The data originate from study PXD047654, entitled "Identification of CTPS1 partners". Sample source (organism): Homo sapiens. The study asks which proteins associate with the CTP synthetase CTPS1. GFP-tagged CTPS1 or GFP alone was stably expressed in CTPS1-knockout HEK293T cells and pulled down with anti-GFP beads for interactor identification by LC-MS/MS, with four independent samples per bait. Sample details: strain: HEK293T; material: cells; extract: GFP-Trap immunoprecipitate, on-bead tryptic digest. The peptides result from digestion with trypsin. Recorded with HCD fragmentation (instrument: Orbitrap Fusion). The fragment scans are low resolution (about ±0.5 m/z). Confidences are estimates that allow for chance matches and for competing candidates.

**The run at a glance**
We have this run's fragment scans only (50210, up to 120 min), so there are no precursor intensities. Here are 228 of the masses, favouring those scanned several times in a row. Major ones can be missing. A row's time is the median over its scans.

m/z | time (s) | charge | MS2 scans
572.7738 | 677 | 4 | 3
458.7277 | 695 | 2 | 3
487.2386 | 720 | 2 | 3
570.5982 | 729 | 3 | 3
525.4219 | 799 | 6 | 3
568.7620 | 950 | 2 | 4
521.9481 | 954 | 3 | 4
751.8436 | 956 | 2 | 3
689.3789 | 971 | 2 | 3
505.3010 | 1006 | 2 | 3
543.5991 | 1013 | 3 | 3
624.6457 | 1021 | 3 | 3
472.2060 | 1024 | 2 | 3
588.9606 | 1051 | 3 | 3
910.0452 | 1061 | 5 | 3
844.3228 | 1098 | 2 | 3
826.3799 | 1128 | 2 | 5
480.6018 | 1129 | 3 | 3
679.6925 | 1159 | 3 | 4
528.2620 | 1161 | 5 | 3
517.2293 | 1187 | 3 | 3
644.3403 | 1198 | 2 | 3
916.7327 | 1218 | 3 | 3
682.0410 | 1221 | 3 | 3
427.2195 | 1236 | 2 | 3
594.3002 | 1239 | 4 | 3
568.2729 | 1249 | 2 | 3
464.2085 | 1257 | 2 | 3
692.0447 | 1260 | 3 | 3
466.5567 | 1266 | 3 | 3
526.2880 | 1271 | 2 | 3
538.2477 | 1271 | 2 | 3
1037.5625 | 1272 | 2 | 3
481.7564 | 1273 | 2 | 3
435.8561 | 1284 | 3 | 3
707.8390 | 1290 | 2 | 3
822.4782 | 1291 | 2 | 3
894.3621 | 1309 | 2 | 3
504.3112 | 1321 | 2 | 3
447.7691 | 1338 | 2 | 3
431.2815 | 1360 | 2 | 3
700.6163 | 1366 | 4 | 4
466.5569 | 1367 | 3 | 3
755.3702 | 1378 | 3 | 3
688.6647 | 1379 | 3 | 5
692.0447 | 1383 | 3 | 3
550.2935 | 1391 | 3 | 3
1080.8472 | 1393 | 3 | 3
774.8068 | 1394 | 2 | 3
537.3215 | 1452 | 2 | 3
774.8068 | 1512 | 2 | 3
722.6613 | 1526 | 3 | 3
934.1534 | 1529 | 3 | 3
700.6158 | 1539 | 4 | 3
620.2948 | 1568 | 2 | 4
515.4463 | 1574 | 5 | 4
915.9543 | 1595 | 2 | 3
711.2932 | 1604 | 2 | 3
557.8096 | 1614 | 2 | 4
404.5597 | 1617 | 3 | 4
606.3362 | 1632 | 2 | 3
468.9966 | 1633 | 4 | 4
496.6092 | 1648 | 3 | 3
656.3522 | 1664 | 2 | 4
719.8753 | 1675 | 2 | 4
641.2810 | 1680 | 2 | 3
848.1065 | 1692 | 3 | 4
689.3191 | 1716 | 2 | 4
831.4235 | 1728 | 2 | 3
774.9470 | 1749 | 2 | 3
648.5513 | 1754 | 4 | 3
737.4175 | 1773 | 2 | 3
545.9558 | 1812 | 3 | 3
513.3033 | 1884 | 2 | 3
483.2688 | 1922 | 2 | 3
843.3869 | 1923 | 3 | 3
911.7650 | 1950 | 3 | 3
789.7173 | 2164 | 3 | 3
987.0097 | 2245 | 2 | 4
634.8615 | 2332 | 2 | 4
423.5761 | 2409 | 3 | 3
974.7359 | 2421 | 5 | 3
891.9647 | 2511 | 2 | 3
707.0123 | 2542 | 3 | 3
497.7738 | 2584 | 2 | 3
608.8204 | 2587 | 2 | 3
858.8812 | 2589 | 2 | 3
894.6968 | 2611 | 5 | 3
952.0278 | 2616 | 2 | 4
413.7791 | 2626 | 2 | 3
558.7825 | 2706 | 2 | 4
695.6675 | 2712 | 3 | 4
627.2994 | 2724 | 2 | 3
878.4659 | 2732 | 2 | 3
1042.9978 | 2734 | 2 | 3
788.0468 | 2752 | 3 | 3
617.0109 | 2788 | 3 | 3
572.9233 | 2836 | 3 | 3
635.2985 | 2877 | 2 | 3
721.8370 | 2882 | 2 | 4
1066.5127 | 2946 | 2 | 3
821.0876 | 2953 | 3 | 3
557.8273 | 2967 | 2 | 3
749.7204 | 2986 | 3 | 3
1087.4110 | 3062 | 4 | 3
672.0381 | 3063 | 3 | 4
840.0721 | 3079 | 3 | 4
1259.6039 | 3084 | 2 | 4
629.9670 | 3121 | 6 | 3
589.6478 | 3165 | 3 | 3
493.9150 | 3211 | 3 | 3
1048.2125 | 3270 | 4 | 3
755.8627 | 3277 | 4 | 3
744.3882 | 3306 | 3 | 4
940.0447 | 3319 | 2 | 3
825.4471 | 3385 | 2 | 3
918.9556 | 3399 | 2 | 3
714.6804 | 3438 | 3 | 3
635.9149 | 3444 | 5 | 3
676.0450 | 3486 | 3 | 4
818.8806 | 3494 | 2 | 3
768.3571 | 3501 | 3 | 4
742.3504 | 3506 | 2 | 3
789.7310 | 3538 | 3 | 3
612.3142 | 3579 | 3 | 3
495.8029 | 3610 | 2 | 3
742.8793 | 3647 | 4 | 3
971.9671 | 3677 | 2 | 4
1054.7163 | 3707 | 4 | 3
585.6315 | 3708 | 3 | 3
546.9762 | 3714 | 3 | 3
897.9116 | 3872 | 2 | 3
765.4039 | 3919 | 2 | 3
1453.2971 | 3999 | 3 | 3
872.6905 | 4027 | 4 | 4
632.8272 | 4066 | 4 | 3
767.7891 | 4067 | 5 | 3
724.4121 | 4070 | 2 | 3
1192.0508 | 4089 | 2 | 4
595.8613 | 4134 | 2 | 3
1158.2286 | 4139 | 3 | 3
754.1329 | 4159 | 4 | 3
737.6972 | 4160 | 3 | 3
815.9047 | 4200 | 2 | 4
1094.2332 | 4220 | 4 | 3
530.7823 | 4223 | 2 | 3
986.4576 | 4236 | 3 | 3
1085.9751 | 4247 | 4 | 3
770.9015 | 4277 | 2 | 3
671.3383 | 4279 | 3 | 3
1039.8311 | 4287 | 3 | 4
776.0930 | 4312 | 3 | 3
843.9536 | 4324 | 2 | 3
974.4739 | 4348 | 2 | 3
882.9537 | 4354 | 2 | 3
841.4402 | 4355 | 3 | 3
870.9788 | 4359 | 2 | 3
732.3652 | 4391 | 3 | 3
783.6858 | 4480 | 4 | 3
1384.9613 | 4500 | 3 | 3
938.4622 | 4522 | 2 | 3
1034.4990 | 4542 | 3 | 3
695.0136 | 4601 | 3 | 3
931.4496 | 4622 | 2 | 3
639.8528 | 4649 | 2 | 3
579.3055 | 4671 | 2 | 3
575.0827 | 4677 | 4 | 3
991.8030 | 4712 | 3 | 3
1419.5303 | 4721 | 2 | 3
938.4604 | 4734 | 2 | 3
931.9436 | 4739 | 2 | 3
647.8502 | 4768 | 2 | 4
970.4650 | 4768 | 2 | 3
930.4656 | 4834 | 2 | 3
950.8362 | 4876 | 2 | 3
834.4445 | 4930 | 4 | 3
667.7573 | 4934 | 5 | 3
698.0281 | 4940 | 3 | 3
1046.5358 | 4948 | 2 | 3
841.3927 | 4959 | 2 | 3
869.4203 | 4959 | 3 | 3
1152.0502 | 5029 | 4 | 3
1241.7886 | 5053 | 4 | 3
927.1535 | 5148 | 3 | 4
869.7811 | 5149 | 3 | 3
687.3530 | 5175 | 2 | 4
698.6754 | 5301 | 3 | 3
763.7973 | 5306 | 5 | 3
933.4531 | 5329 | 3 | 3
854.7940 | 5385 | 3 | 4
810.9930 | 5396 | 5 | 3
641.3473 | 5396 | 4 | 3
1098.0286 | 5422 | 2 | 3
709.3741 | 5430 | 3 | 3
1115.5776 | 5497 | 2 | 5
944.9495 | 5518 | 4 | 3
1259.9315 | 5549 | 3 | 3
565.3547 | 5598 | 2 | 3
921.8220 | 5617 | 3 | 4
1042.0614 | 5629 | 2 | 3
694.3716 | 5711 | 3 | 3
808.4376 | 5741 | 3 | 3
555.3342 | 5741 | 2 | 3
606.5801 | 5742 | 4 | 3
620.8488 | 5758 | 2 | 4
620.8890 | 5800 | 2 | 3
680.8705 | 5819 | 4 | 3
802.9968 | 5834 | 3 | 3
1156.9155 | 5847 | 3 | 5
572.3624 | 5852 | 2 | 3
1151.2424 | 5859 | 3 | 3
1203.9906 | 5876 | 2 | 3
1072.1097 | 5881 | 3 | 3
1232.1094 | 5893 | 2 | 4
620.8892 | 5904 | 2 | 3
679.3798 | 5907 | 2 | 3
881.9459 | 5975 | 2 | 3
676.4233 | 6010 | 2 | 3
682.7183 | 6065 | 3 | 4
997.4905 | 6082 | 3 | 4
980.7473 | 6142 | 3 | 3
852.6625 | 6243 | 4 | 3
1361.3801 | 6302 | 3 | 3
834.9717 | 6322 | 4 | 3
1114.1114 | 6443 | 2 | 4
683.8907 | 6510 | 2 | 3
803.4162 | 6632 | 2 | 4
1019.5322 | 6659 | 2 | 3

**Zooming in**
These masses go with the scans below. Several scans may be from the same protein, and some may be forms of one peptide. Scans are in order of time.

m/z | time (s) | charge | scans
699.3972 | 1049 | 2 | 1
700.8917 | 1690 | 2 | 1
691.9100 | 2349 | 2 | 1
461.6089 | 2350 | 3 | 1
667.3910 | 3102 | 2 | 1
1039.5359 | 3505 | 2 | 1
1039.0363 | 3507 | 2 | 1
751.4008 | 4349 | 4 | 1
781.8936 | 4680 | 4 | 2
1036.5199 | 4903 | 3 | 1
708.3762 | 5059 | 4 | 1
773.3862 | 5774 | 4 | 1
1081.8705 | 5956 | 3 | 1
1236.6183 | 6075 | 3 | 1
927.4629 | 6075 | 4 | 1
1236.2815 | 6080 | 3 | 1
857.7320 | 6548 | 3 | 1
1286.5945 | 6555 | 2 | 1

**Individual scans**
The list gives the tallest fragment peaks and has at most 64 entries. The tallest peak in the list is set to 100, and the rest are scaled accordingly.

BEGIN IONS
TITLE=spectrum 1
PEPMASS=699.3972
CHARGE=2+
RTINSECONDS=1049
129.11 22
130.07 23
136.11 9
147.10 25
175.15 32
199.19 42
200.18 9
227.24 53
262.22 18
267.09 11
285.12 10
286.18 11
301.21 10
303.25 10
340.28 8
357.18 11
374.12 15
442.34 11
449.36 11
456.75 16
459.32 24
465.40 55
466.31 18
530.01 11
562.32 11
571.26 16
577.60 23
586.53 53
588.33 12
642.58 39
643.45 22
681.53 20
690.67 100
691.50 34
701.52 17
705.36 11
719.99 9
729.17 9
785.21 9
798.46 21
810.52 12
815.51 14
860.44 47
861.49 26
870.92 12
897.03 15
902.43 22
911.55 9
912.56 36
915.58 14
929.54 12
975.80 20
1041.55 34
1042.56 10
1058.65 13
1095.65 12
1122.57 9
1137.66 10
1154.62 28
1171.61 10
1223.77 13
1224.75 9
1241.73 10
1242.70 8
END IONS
Peptide call: ILIENGVAERQR
Estimated confidence: confident, 99%
Ion assignments:
175.15 y1
199.19 a2
227.24 b2
285.12 y2-H2O
286.18 y2-NH3
303.25 y2
340.28 b3
442.34 y3-NH3
459.32 y3
465.40 y8++
530.01 y9++
571.26 y4-NH3
586.53 y10++
588.33 y4
690.67 parent-H2O++
798.46 y7-NH3
810.52 b8
815.51 y7
911.55 y8-H2O or a9
929.54 y8
1041.55 y9-NH3
1042.56 y9-NH3 isotope
1058.65 y9
1095.65 b10
1154.62 y10-NH3
1171.61 y10
1223.77 b11
1224.75 b11 isotope

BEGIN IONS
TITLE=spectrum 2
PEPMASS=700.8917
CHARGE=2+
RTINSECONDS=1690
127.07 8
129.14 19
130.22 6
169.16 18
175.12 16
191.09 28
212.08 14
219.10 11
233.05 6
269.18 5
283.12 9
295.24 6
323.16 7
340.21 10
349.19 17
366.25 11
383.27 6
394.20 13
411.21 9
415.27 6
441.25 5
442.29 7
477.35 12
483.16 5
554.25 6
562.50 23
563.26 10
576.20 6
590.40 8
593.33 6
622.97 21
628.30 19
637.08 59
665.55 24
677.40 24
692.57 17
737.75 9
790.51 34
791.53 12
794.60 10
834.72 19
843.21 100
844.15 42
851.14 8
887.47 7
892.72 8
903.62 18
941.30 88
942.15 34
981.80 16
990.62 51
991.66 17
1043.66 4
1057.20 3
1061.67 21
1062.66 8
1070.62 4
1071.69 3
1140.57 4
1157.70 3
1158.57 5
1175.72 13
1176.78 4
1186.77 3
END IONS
Peptide call: AGPNASIISLKSDK
Estimated confidence: confident, 99%
Ion assignments:
129.14 b2
323.16 b4-NH3
340.21 b4
349.19 y3
383.27 a5
394.20 b5-NH3
411.21 b5
477.35 y4
590.40 y5
593.33 b7-H2O
637.08 y12++
665.55 y13++
677.40 y6
790.51 y7
791.53 y7 isotope
903.62 y8
990.62 y9
991.66 y9 isotope
1043.66 y10-H2O
1061.67 y10
1062.66 y10 isotope
1157.70 y11-H2O
1175.72 y11
1176.78 y11 isotope

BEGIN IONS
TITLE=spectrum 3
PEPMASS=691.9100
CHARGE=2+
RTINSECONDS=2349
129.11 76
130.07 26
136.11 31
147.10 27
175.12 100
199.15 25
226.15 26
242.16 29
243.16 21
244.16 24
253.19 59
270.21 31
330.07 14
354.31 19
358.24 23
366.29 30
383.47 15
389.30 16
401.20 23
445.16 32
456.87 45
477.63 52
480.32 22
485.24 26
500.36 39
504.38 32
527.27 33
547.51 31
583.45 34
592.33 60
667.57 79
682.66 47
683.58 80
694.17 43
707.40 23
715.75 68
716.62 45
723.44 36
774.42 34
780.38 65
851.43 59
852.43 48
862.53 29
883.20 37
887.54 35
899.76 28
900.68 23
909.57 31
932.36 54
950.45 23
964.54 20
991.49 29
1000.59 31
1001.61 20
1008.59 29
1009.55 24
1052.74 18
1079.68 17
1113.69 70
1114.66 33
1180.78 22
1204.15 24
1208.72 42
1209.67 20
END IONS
Peptide call: IRILIENGVAER
Estimated confidence: confident, 99%
Ion assignments:
175.12 y1
242.16 a2
253.19 b2-NH3
270.21 b2
358.24 y3-NH3
366.29 b3-NH3
383.47 b3
682.66 parent-H2O++
774.42 y7
887.54 y8
909.57 b8
1000.59 y9
1001.61 y9 isotope
1008.59 b9
1009.55 b9 isotope
1079.68 b10
1113.69 y10
1114.66 y10 isotope
1180.78 a11
1208.72 b11
1209.67 b11 isotope

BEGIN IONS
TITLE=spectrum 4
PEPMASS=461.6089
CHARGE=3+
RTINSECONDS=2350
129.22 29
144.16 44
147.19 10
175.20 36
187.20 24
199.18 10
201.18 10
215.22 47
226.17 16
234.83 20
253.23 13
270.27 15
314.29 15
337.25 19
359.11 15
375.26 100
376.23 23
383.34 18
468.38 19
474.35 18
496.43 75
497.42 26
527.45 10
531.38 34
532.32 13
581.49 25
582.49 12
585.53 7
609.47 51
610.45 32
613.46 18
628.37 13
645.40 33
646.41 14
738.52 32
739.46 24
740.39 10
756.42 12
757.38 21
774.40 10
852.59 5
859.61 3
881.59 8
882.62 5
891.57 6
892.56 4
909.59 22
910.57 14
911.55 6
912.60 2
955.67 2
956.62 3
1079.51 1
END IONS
Same neutral mass as scan 3, at another charge and at about the same time. The peaks in common include scan 3's b2, b3, b8, y1 and y7.
Peptide call: IRILIENGVAER
Estimated confidence: confident, 99%
Ion assignments:
175.20 y1
253.23 b2-NH3
270.27 b2
314.29 y6-H2O++
375.26 y3
376.23 y3 isotope
383.34 b3
468.38 a4
474.35 y4
496.43 b4
497.42 b4 isotope
531.38 y5
532.32 y5 isotope
581.49 a5
609.47 b5
628.37 y6-NH3
645.40 y6
646.41 y6 isotope
738.52 b6
756.42 y7-H2O
757.38 y7-NH3
774.40 y7
852.59 b7
891.57 b8-H2O
909.59 b8
910.57 b8 isotope

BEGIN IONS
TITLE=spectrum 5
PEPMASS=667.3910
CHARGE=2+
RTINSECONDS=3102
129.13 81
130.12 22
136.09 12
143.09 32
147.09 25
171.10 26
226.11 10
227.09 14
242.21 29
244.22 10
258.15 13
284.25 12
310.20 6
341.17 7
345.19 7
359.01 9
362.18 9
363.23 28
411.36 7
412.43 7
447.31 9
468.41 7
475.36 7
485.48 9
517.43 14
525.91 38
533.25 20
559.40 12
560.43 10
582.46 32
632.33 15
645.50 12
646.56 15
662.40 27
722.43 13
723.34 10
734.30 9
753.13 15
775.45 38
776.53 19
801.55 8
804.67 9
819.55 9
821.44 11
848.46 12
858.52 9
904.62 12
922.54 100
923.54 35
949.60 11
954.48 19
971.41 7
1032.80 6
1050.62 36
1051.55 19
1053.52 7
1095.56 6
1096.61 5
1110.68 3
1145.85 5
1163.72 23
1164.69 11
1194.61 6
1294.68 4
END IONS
Peptide call: AVLKFIEGISEK
Estimated confidence: confident, 99%
Ion assignments:
129.13 y1-H2O
143.09 a2
147.09 y1
171.10 b2
258.15 y2-H2O
284.25 b3
345.19 y3-H2O
363.23 y3
525.91 y9++
533.25 y5
559.40 b5
582.46 y10++
662.40 y6
775.45 y7
776.53 y7 isotope
801.55 b7
858.52 b8
922.54 y8
923.54 y8 isotope
1050.62 y9
1051.55 y9 isotope
1163.72 y10
1164.69 y10 isotope

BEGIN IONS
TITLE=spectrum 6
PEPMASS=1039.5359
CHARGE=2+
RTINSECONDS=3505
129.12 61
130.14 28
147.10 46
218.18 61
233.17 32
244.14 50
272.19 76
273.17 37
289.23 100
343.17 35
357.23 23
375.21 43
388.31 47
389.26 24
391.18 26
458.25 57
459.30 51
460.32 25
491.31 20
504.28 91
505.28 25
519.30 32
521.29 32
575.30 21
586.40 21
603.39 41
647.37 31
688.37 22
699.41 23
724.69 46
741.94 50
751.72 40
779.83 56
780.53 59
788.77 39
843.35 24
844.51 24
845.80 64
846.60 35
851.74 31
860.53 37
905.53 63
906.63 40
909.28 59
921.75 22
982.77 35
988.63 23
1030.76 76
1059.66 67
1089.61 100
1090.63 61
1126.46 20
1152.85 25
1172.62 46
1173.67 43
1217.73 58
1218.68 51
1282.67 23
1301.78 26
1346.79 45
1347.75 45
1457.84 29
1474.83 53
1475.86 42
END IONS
Peptide call: LFNEVQEKAIEEQMVAAK selected as M+1
Estimated confidence: confident, 99%
Ion assignments:
129.12 y1-H2O
147.10 y1
218.18 y2
233.17 a2
289.23 y3
357.23 b3-H2O
375.21 b3
388.31 y4
504.28 b4
505.28 b4 isotope
519.30 y5
575.30 a5
586.40 b5-NH3
603.39 b5
647.37 y6
843.35 b7-NH3
860.53 b7
905.53 y8
906.63 y8 isotope
909.28 y16++
982.77 y17++
988.63 b8
1059.66 b9
1089.61 y10
1090.63 y10 isotope
1172.62 b10
1217.73 y11
1218.68 y11 isotope
1301.78 b11
1346.79 y12
1347.75 y12 isotope
1457.84 y13-NH3
1474.83 y13
1475.86 y13 isotope

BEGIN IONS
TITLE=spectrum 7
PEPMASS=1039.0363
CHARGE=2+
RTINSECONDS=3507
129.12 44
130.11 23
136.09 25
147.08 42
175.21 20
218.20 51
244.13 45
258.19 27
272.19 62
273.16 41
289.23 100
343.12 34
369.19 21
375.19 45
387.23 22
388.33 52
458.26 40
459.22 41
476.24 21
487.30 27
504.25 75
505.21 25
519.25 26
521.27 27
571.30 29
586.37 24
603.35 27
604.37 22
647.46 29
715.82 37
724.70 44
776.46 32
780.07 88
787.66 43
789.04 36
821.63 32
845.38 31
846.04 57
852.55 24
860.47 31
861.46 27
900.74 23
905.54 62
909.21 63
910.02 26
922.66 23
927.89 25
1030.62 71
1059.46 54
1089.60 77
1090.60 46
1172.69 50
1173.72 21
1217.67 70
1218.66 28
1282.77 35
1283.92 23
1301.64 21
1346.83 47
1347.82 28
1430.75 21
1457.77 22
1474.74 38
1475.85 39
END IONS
Peptide call: LFNEVQEKAIEEQMVAAK
Estimated confidence: confident, 99%
Ion assignments:
129.12 y1-H2O
147.08 y1
218.20 y2
289.23 y3
375.19 b3
388.33 y4
476.24 a4
487.30 b4-NH3
504.25 b4
505.21 b4 isotope
519.25 y5
586.37 b5-NH3
603.35 b5
647.46 y6
776.46 y7
780.07 b13++
787.66 y14++
860.47 b7
905.54 y8
909.21 y16++
1059.46 b9
1089.60 y10
1090.60 y10 isotope
1172.69 b10
1173.72 b10 isotope
1217.67 y11
1218.66 y11 isotope
1301.64 b11
1346.83 y12
1347.82 y12 isotope
1430.75 b12
1457.77 y13-NH3
1474.74 y13
1475.85 y13 isotope

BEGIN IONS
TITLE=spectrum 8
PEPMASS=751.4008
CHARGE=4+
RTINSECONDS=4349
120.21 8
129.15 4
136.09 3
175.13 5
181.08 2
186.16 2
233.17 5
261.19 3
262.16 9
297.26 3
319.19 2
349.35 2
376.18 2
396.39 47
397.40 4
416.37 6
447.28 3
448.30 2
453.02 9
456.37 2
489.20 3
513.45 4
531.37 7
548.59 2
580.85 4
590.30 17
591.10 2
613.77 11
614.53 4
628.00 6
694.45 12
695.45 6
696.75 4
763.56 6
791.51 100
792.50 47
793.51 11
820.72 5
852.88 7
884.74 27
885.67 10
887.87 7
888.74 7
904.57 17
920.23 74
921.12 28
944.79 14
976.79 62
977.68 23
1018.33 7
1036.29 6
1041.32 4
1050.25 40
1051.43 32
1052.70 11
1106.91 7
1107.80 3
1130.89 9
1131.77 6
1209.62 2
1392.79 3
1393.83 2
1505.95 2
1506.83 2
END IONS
Peptide call: NM[Oxidation]GKPAQPALSREELEALFLPYDLKR
Estimated confidence: confident, 99%
Ion assignments:
120.21 imm. F
136.09 imm. Y
175.13 y1
262.16 b2
319.19 b3
396.39 y6++
416.37 y3
447.28 b4
453.02 y7++
456.37 b9++
531.37 y4
590.30 b16+++
613.77 b17+++
694.45 y5
695.45 y5 isotope
763.56 b14++
791.51 y6
792.50 y6 isotope
884.74 b16++
904.57 y7
920.23 b17++
976.79 b18++
1050.25 b19++
1106.91 b20++
1130.89 y19++

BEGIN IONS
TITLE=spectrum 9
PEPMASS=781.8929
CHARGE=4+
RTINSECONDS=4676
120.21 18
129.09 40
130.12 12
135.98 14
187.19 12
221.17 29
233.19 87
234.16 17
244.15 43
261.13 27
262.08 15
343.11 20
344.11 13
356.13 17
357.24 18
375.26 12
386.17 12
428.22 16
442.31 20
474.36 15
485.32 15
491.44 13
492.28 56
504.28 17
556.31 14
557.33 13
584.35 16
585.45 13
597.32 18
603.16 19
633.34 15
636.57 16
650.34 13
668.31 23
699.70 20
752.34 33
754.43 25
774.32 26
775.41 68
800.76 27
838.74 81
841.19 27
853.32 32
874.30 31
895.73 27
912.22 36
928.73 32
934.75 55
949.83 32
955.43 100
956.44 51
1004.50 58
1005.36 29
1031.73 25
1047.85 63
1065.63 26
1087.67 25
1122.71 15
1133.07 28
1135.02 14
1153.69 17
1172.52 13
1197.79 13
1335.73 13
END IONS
Peptide call: LFNEVQEKAIEEQMVAAKDVVMEPTM[Oxidation]K selected as M+1
Estimated confidence: probable, 95%
Ion assignments:
120.21 imm. F
129.09 y1-H2O
233.19 a2
261.13 b2
357.24 b3-H2O
375.26 b3
492.28 y4
504.28 b4
597.32 y10++
603.16 b5 or y5-H2O
668.31 y12++
752.34 y6
841.19 y22+++
874.30 y23+++
912.22 y16++
955.43 y25+++
1004.50 y26+++
1065.63 y9
1087.67 b19++
1172.52 b10
1335.73 y12

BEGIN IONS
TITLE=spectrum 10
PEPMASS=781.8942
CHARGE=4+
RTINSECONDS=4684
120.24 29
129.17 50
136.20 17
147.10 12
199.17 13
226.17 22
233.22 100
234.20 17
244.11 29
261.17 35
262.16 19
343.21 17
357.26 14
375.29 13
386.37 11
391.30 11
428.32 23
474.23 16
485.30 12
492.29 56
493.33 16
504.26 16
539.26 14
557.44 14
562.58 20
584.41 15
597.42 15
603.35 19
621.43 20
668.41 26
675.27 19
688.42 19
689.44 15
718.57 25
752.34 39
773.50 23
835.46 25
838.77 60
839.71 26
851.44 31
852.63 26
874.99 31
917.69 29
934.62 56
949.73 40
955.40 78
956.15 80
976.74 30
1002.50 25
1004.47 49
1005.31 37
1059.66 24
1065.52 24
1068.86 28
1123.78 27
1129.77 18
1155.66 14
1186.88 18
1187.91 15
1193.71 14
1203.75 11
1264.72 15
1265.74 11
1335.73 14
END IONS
Peptide call: LFNEVQEKAIEEQMVAAKDVVMEPTM[Oxidation]K selected as M+1
Estimated confidence: confident, 98%
Ion assignments:
120.24 imm. F
129.17 y1-H2O
147.10 y1
233.22 a2
261.17 b2
357.26 b3-H2O
375.29 b3
474.23 y4-H2O
492.29 y4
493.33 y4 isotope
504.26 b4
597.42 y10++
603.35 b5
621.43 y5
668.41 y12++
752.34 y6
851.44 y7
955.40 y25+++
976.74 y17++
1004.47 y26+++
1059.66 b9
1065.52 y9
1068.86 y19++
1123.78 y20-H2O++
1155.66 b10-NH3
1186.88 b21++
1193.71 y10
1264.72 y11
1265.74 y11 isotope
1335.73 y12

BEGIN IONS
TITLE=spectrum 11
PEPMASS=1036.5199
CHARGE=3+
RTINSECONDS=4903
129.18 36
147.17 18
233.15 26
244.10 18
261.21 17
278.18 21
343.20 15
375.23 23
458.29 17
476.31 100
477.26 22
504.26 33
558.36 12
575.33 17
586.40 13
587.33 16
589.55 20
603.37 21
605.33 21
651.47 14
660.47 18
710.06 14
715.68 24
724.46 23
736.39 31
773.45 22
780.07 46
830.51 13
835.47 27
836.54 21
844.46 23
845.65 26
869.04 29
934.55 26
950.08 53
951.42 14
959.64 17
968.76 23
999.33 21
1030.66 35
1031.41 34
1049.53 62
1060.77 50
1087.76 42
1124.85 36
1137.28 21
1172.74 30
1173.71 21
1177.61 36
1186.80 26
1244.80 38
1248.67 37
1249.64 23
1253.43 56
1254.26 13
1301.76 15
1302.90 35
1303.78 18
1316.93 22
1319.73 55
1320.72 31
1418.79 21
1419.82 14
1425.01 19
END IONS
Compared with scan 7, this peptide measures about 1030.48 Da heavier. Shared peaks include scan 7's b3, b4, b5, b10, b11, b13++ and y1. Shifted by that mass, divided by the ion's charge: that scan's y2 to 1248.67 (y11 here), y3 to 1319.73 (y12 here), y4 to 1418.79 (y13 here), y14++ to 1302.90 (y23++ here).
Peptide call: LFNEVQEKAIEEQMVAAKDVVMEPTMK
Estimated confidence: confident, 99%
Ion assignments:
129.18 y1-H2O
147.17 y1
233.15 a2
261.21 b2
278.18 y2
375.23 b3
458.29 y4-H2O
476.31 y4
477.26 y4 isotope
504.26 b4
575.33 a5
589.55 y10++
603.37 b5
605.33 y5
651.47 b11++
660.47 y12++
710.06 y13++
736.39 y6
780.07 b13++
835.47 y7
845.65 b14++
869.04 y23+++
934.55 y8
950.08 y25+++
959.64 y17-H2O++
968.76 y17++
1049.53 y9
1060.77 y19++
1087.76 b19++
1124.85 y20++
1137.28 b20++
1172.74 b10
1173.71 b10 isotope
1177.61 y10
1186.80 b21++
1248.67 y11
1249.64 y11 isotope
1253.43 y22++
1301.76 b11
1302.90 y23++
1316.93 b23++
1319.73 y12
1320.72 y12 isotope
1418.79 y13
1419.82 y13 isotope

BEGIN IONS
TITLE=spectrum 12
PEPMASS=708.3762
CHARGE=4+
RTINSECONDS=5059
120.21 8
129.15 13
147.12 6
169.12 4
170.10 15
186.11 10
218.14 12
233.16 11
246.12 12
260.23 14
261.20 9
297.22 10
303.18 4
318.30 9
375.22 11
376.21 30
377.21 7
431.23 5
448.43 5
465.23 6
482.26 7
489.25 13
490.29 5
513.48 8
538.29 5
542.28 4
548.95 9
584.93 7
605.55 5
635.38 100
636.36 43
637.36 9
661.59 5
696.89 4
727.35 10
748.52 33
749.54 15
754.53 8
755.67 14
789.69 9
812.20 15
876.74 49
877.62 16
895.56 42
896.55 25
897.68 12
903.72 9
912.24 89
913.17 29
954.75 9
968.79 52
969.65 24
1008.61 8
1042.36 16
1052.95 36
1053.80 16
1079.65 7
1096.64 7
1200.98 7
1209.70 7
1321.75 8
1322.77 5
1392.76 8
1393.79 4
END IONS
Peptide call: NMGKPAQPALSREELEALFLPYDLK
Estimated confidence: confident, 99%
Ion assignments:
120.21 imm. F
129.15 y1-H2O
147.12 y1
218.14 a2
246.12 b2
260.23 y2
303.18 b3
318.30 y5++
375.22 y3
431.23 b4
538.29 y4
635.38 y5
636.36 y5 isotope
661.59 y11++
727.35 b7
748.52 y6
749.54 y6 isotope
755.67 b14++
812.20 b15++
876.74 b16++
895.56 y7
896.55 y7 isotope
912.24 y15++ or b17++
968.79 y16++ or b18++
1008.61 y8 or b10
1042.36 b19++
1052.95 y18++
1079.65 y9
1200.98 y21++
1321.75 y11
1322.77 y11 isotope

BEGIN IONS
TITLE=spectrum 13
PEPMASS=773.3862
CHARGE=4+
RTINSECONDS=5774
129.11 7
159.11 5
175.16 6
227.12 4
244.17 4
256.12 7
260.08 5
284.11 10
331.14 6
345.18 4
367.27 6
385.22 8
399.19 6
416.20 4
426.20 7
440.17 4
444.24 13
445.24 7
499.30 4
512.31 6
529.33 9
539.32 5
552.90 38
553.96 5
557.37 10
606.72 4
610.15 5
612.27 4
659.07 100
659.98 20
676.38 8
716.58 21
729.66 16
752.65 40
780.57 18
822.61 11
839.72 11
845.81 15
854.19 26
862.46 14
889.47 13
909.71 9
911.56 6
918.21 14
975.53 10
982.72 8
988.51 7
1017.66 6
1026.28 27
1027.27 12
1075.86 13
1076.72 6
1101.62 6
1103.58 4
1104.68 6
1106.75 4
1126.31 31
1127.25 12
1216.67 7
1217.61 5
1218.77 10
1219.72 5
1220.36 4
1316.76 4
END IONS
Peptide call: ASGDLIPWTVSEQFQDPDFGGLSGGRVVR
Estimated confidence: confident, 99%
Ion assignments:
175.16 y1
331.14 b4
416.20 a5
426.20 b5-H2O
444.24 b5
512.31 y4-NH3
529.33 y4
539.32 b6-H2O
552.90 y11++
557.37 b6
659.07 y13++
716.58 y14++
780.57 y15++
845.81 y23+++ or y16-NH3++
854.19 y16++
918.21 y17++
982.72 y18++
1026.28 y19++
1075.86 y20++
1104.68 y11
1126.31 y21++
1316.76 y13

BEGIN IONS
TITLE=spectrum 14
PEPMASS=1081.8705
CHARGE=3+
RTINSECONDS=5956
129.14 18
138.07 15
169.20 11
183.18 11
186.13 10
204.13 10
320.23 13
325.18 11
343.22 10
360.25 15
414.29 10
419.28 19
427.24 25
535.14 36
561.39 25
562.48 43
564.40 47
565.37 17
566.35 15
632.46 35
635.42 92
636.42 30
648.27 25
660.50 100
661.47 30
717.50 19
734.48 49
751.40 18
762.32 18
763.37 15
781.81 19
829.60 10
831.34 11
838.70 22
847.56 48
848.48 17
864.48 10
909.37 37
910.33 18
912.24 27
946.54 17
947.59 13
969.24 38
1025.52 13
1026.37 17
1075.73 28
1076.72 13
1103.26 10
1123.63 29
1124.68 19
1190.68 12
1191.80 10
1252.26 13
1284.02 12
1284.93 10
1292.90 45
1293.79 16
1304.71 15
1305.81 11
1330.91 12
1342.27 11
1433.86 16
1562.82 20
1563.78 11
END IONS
Peptide call: KITAFVPNDGC[Trioxidation]LNFIEENDEVLVAGFGRK
Estimated confidence: likely, 80%
Ion assignments:
129.14 y1-H2O
325.18 b3-H2O
343.22 b3 or y3-NH3
360.25 y3
414.29 b4
561.39 b5
564.40 y5
565.37 y5 isotope
632.46 a6
635.42 y6
636.42 y6 isotope
660.50 b6
661.47 b6 isotope
717.50 y7-NH3 or y13++
734.48 y7
781.81 y14++
829.60 y8-H2O or y15-H2O++
838.70 y15++
847.56 y8
848.48 y8 isotope
912.24 y16++
946.54 y9
969.24 y17++
1025.52 y18++ or b10-H2O
1075.73 y10
1076.72 y10 isotope
1190.68 y11
1191.80 y11 isotope
1292.90 y23++
1304.71 y12
1305.81 y12 isotope
1342.27 y24++
1433.86 y13 or b26-H2O++
1562.82 y14
1563.78 y14 isotope

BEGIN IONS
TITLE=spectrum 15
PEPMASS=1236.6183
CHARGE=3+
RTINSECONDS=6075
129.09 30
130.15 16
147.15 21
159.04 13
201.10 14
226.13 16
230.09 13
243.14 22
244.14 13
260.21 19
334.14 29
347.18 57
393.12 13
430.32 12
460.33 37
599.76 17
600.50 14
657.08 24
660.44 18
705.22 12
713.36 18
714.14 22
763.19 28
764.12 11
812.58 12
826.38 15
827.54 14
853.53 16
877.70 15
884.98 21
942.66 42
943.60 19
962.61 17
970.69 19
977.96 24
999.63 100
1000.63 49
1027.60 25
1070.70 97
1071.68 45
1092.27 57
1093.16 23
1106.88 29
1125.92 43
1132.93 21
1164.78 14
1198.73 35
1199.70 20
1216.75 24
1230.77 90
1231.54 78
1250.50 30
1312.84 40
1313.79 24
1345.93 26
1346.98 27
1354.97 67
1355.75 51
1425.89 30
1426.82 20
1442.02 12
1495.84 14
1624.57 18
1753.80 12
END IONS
Peptide call: SMDLSEYIIRGDDEEWN[Deamidated]EVLNKAGPNASIISLK
Estimated confidence: possible, 40%
Next best: SMDLSEYIIRGDDEEWNEVLNKAGPNASIISLK selected as M+1 [unlikely, 30%]; SMDLSEYIIRGDDEEWNEVLN[Deamidated]KAGPNASIISLK [unlikely, 15%]
Ion assignments under the best match:
129.09 y1-H2O
147.15 y1
159.04 imm. W
201.10 b2-H2O
243.14 y2-NH3
260.21 y2
334.14 b3
347.18 y3
460.33 y4
657.08 y13++
660.44 y6
763.19 y15++
826.38 b7
877.70 b15++
884.98 y17++
942.66 y9
943.60 y9 isotope
970.69 b16++
977.96 y18++
999.63 y10
1000.63 y10 isotope
1070.70 y11
1071.68 y11 isotope
1092.27 b18++
1125.92 y30+++
1132.93 b19-H2O++
1164.78 y21++
1198.73 y12
1199.70 y12 isotope
1230.77 parent-H2O+++
1250.50 y23++
1312.84 y13
1313.79 y13 isotope
1354.97 b23++
1425.89 y14
1426.82 y14 isotope
1442.02 y26++
1495.84 b13
1753.80 b15

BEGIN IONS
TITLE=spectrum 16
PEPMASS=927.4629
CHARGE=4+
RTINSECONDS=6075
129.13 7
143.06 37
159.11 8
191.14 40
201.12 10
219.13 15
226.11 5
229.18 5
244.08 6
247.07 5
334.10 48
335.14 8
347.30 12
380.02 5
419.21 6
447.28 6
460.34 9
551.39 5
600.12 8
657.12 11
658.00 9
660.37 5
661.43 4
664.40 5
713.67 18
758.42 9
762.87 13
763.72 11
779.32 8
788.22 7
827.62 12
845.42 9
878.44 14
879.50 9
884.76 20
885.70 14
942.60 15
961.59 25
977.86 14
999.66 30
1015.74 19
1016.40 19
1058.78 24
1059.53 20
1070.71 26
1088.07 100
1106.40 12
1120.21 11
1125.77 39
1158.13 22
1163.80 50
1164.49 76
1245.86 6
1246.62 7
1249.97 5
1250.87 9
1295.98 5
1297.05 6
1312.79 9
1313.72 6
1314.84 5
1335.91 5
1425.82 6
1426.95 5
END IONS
Peptide call: SMDLSEYIIRGDDEEWNEVLNKAGPNASIISLK
Estimated confidence: confident, 99%
Ion assignments:
129.13 y1-H2O
159.11 imm. W
191.14 a2
201.12 b2-H2O
219.13 b2
334.10 b3
347.30 y3
419.21 a4
447.28 b4
460.34 y4
600.12 y12++
657.12 y13++
660.37 y6
713.67 y14++
827.62 y16++ or y8-H2O
845.42 y8
884.76 y17++
942.60 y9
961.59 b16-H2O++ or y26+++
977.86 y18++
999.66 y10
1015.74 y27+++
1058.78 y28+++
1070.71 y11
1164.49 y21++
1312.79 y13
1313.72 y13 isotope
1425.82 y14
1426.95 y14 isotope

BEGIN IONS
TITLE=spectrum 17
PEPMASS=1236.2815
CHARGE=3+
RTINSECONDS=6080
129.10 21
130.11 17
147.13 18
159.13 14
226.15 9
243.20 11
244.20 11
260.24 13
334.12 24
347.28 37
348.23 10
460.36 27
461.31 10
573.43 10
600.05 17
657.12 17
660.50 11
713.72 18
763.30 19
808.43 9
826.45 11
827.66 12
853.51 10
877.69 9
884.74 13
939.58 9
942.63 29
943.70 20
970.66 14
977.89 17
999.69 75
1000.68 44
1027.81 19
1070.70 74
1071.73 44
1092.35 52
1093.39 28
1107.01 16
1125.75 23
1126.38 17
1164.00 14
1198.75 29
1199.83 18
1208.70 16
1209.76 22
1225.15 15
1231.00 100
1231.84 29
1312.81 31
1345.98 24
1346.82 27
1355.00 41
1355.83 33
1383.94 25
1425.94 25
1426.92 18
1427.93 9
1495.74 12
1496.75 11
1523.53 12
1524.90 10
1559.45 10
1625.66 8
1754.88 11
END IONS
Same neutral mass as scan 16, at another charge and at about the same time. Recurring here: that scan's y11, y12++, y13, y13++, y14, y14++, y17++ and y18++.
Peptide call: SMDLSEYIIRGDDEEWNEVLNKAGPNASIISLK
Estimated confidence: confident, 99%
Ion assignments:
129.10 y1-H2O
147.13 y1
159.13 imm. W
243.20 y2-NH3
260.24 y2
334.12 b3
347.28 y3
460.36 y4
461.31 y4 isotope
573.43 y5
600.05 y12++
657.12 y13++
660.50 y6
713.72 y14++
763.30 y15++
808.43 b7-H2O
826.45 b7
827.66 y16++
877.69 b15++
884.74 y17++
939.58 b8
942.63 y9
943.70 y9 isotope
970.66 b16++
977.89 y18++
999.69 y10
1000.68 y10 isotope
1027.81 b17++
1070.70 y11
1071.73 y11 isotope
1092.35 b18++
1107.01 y20++
1164.00 y21++ or y31+++
1198.75 y12
1199.83 y12 isotope
1208.70 b10
1312.81 y13
1355.00 b23++
1425.94 y14
1426.92 y14 isotope
1495.74 b13
1496.75 b13 isotope
1524.90 y15

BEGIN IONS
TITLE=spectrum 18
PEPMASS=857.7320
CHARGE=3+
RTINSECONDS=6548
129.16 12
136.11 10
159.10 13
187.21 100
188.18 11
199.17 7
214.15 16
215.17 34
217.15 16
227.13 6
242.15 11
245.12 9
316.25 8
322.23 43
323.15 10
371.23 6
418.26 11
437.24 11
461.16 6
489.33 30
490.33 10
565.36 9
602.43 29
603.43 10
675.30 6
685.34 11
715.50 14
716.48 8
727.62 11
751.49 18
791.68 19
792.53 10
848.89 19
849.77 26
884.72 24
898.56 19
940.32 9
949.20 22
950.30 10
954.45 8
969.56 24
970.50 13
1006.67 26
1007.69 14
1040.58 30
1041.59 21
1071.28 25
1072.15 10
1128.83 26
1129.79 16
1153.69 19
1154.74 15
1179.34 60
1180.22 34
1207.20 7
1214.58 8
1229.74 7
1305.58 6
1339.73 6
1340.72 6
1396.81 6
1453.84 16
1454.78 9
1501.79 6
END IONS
Peptide call: TLTDEDEADQGGWLAAFWKDFR
Estimated confidence: confident, 99%
Ion assignments:
159.10 imm. W
187.21 a2
215.17 b2
316.25 b3
322.23 y2
437.24 y3
565.36 y4
675.30 b6
727.62 y12++
751.49 y5
791.68 y13++
848.89 y14++
884.72 y15++
898.56 y6
949.20 y16++
969.56 y7
970.50 y7 isotope
1006.67 y17++
1040.58 y8
1041.59 y8 isotope
1071.28 y18++
1128.83 y19++
1153.69 y9
1154.74 y9 isotope
1179.34 y20++
1214.58 b12-H2O
1339.73 y10
1340.72 y10 isotope
1396.81 y11
1453.84 y12
1454.78 y12 isotope

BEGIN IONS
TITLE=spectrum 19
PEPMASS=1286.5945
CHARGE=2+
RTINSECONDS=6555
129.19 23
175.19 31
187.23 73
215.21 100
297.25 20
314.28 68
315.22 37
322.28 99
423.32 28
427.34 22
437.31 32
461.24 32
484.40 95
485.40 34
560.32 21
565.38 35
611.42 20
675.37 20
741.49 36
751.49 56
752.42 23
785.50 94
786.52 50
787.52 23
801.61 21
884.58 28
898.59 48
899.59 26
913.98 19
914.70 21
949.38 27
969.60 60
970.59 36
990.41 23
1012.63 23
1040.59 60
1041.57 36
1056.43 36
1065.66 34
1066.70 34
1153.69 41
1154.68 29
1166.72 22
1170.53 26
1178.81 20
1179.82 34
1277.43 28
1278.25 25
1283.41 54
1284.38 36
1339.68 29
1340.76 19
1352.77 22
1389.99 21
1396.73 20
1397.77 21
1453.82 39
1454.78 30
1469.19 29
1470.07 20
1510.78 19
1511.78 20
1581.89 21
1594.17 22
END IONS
Peptide call: TLTDEDEADQGGWLAAFWKDFR selected as M+1
Estimated confidence: confident, 99%
Ion assignments:
175.19 y1
187.23 a2
215.21 b2
322.28 y2
437.31 y3
560.32 b5
565.38 y4
675.37 b6
751.49 y5
752.42 y5 isotope
884.58 y15++
898.59 y6
899.59 y6 isotope
969.60 y7
970.59 y7 isotope
990.41 b9
1040.59 y8
1041.57 y8 isotope
1153.69 y9
1154.68 y9 isotope
1277.43 parent-H2O++
1339.68 y10
1340.76 y10 isotope
1396.73 y11
1397.77 y11 isotope
1453.82 y12
1454.78 y12 isotope
1581.89 y13

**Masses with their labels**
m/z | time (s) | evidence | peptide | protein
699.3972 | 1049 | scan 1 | ILIENGVAERQR | NAT10
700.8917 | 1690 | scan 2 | AGPNASIISLKSDK | NAT10
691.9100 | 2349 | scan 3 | IRILIENGVAER | NAT10
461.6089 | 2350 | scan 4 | IRILIENGVAER | NAT10
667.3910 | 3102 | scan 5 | AVLKFIEGISEK | NAT10
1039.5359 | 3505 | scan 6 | LFNEVQEKAIEEQMVAAK selected as M+1 | NAT10
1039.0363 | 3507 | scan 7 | LFNEVQEKAIEEQMVAAK | NAT10
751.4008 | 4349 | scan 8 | NM[Oxidation]GKPAQPALSREELEALFLPYDLKR | NAT10
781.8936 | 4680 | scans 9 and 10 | LFNEVQEKAIEEQMVAAKDVVMEPTM[Oxidation]K selected as M+1 | NAT10
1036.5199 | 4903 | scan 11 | LFNEVQEKAIEEQMVAAKDVVMEPTMK | NAT10
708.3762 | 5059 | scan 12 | NMGKPAQPALSREELEALFLPYDLK | NAT10
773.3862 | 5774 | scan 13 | ASGDLIPWTVSEQFQDPDFGGLSGGRVVR | NAT10
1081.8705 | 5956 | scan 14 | KITAFVPNDGC[Trioxidation]LNFIEENDEVLVAGFGRK (uncertain) | RPS23, if the peptide is right
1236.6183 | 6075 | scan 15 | SMDLSEYIIRGDDEEWN[Deamidated]EVLNKAGPNASIISLK (uncertain) | NAT10
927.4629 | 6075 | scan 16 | SMDLSEYIIRGDDEEWNEVLNKAGPNASIISLK | NAT10
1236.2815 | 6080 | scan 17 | SMDLSEYIIRGDDEEWNEVLNKAGPNASIISLK | NAT10
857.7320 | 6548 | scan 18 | TLTDEDEADQGGWLAAFWKDFR | NAT10
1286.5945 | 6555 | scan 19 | TLTDEDEADQGGWLAAFWKDFR selected as M+1 | NAT10

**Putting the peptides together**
- Scans 1, 2, 3, 4, 5, 6, 7, 8, 9, 10, 11, 12, 13, 15, 16, 17, 18 and 19: 11 peptides of RNA cytidine acetyltransferase (NAT10, Q9H0A0). These scans cover residues 10-23, 263-274, 600-628, 751-772, 799-824, 905-931 and 957-992 of its 1025 residues.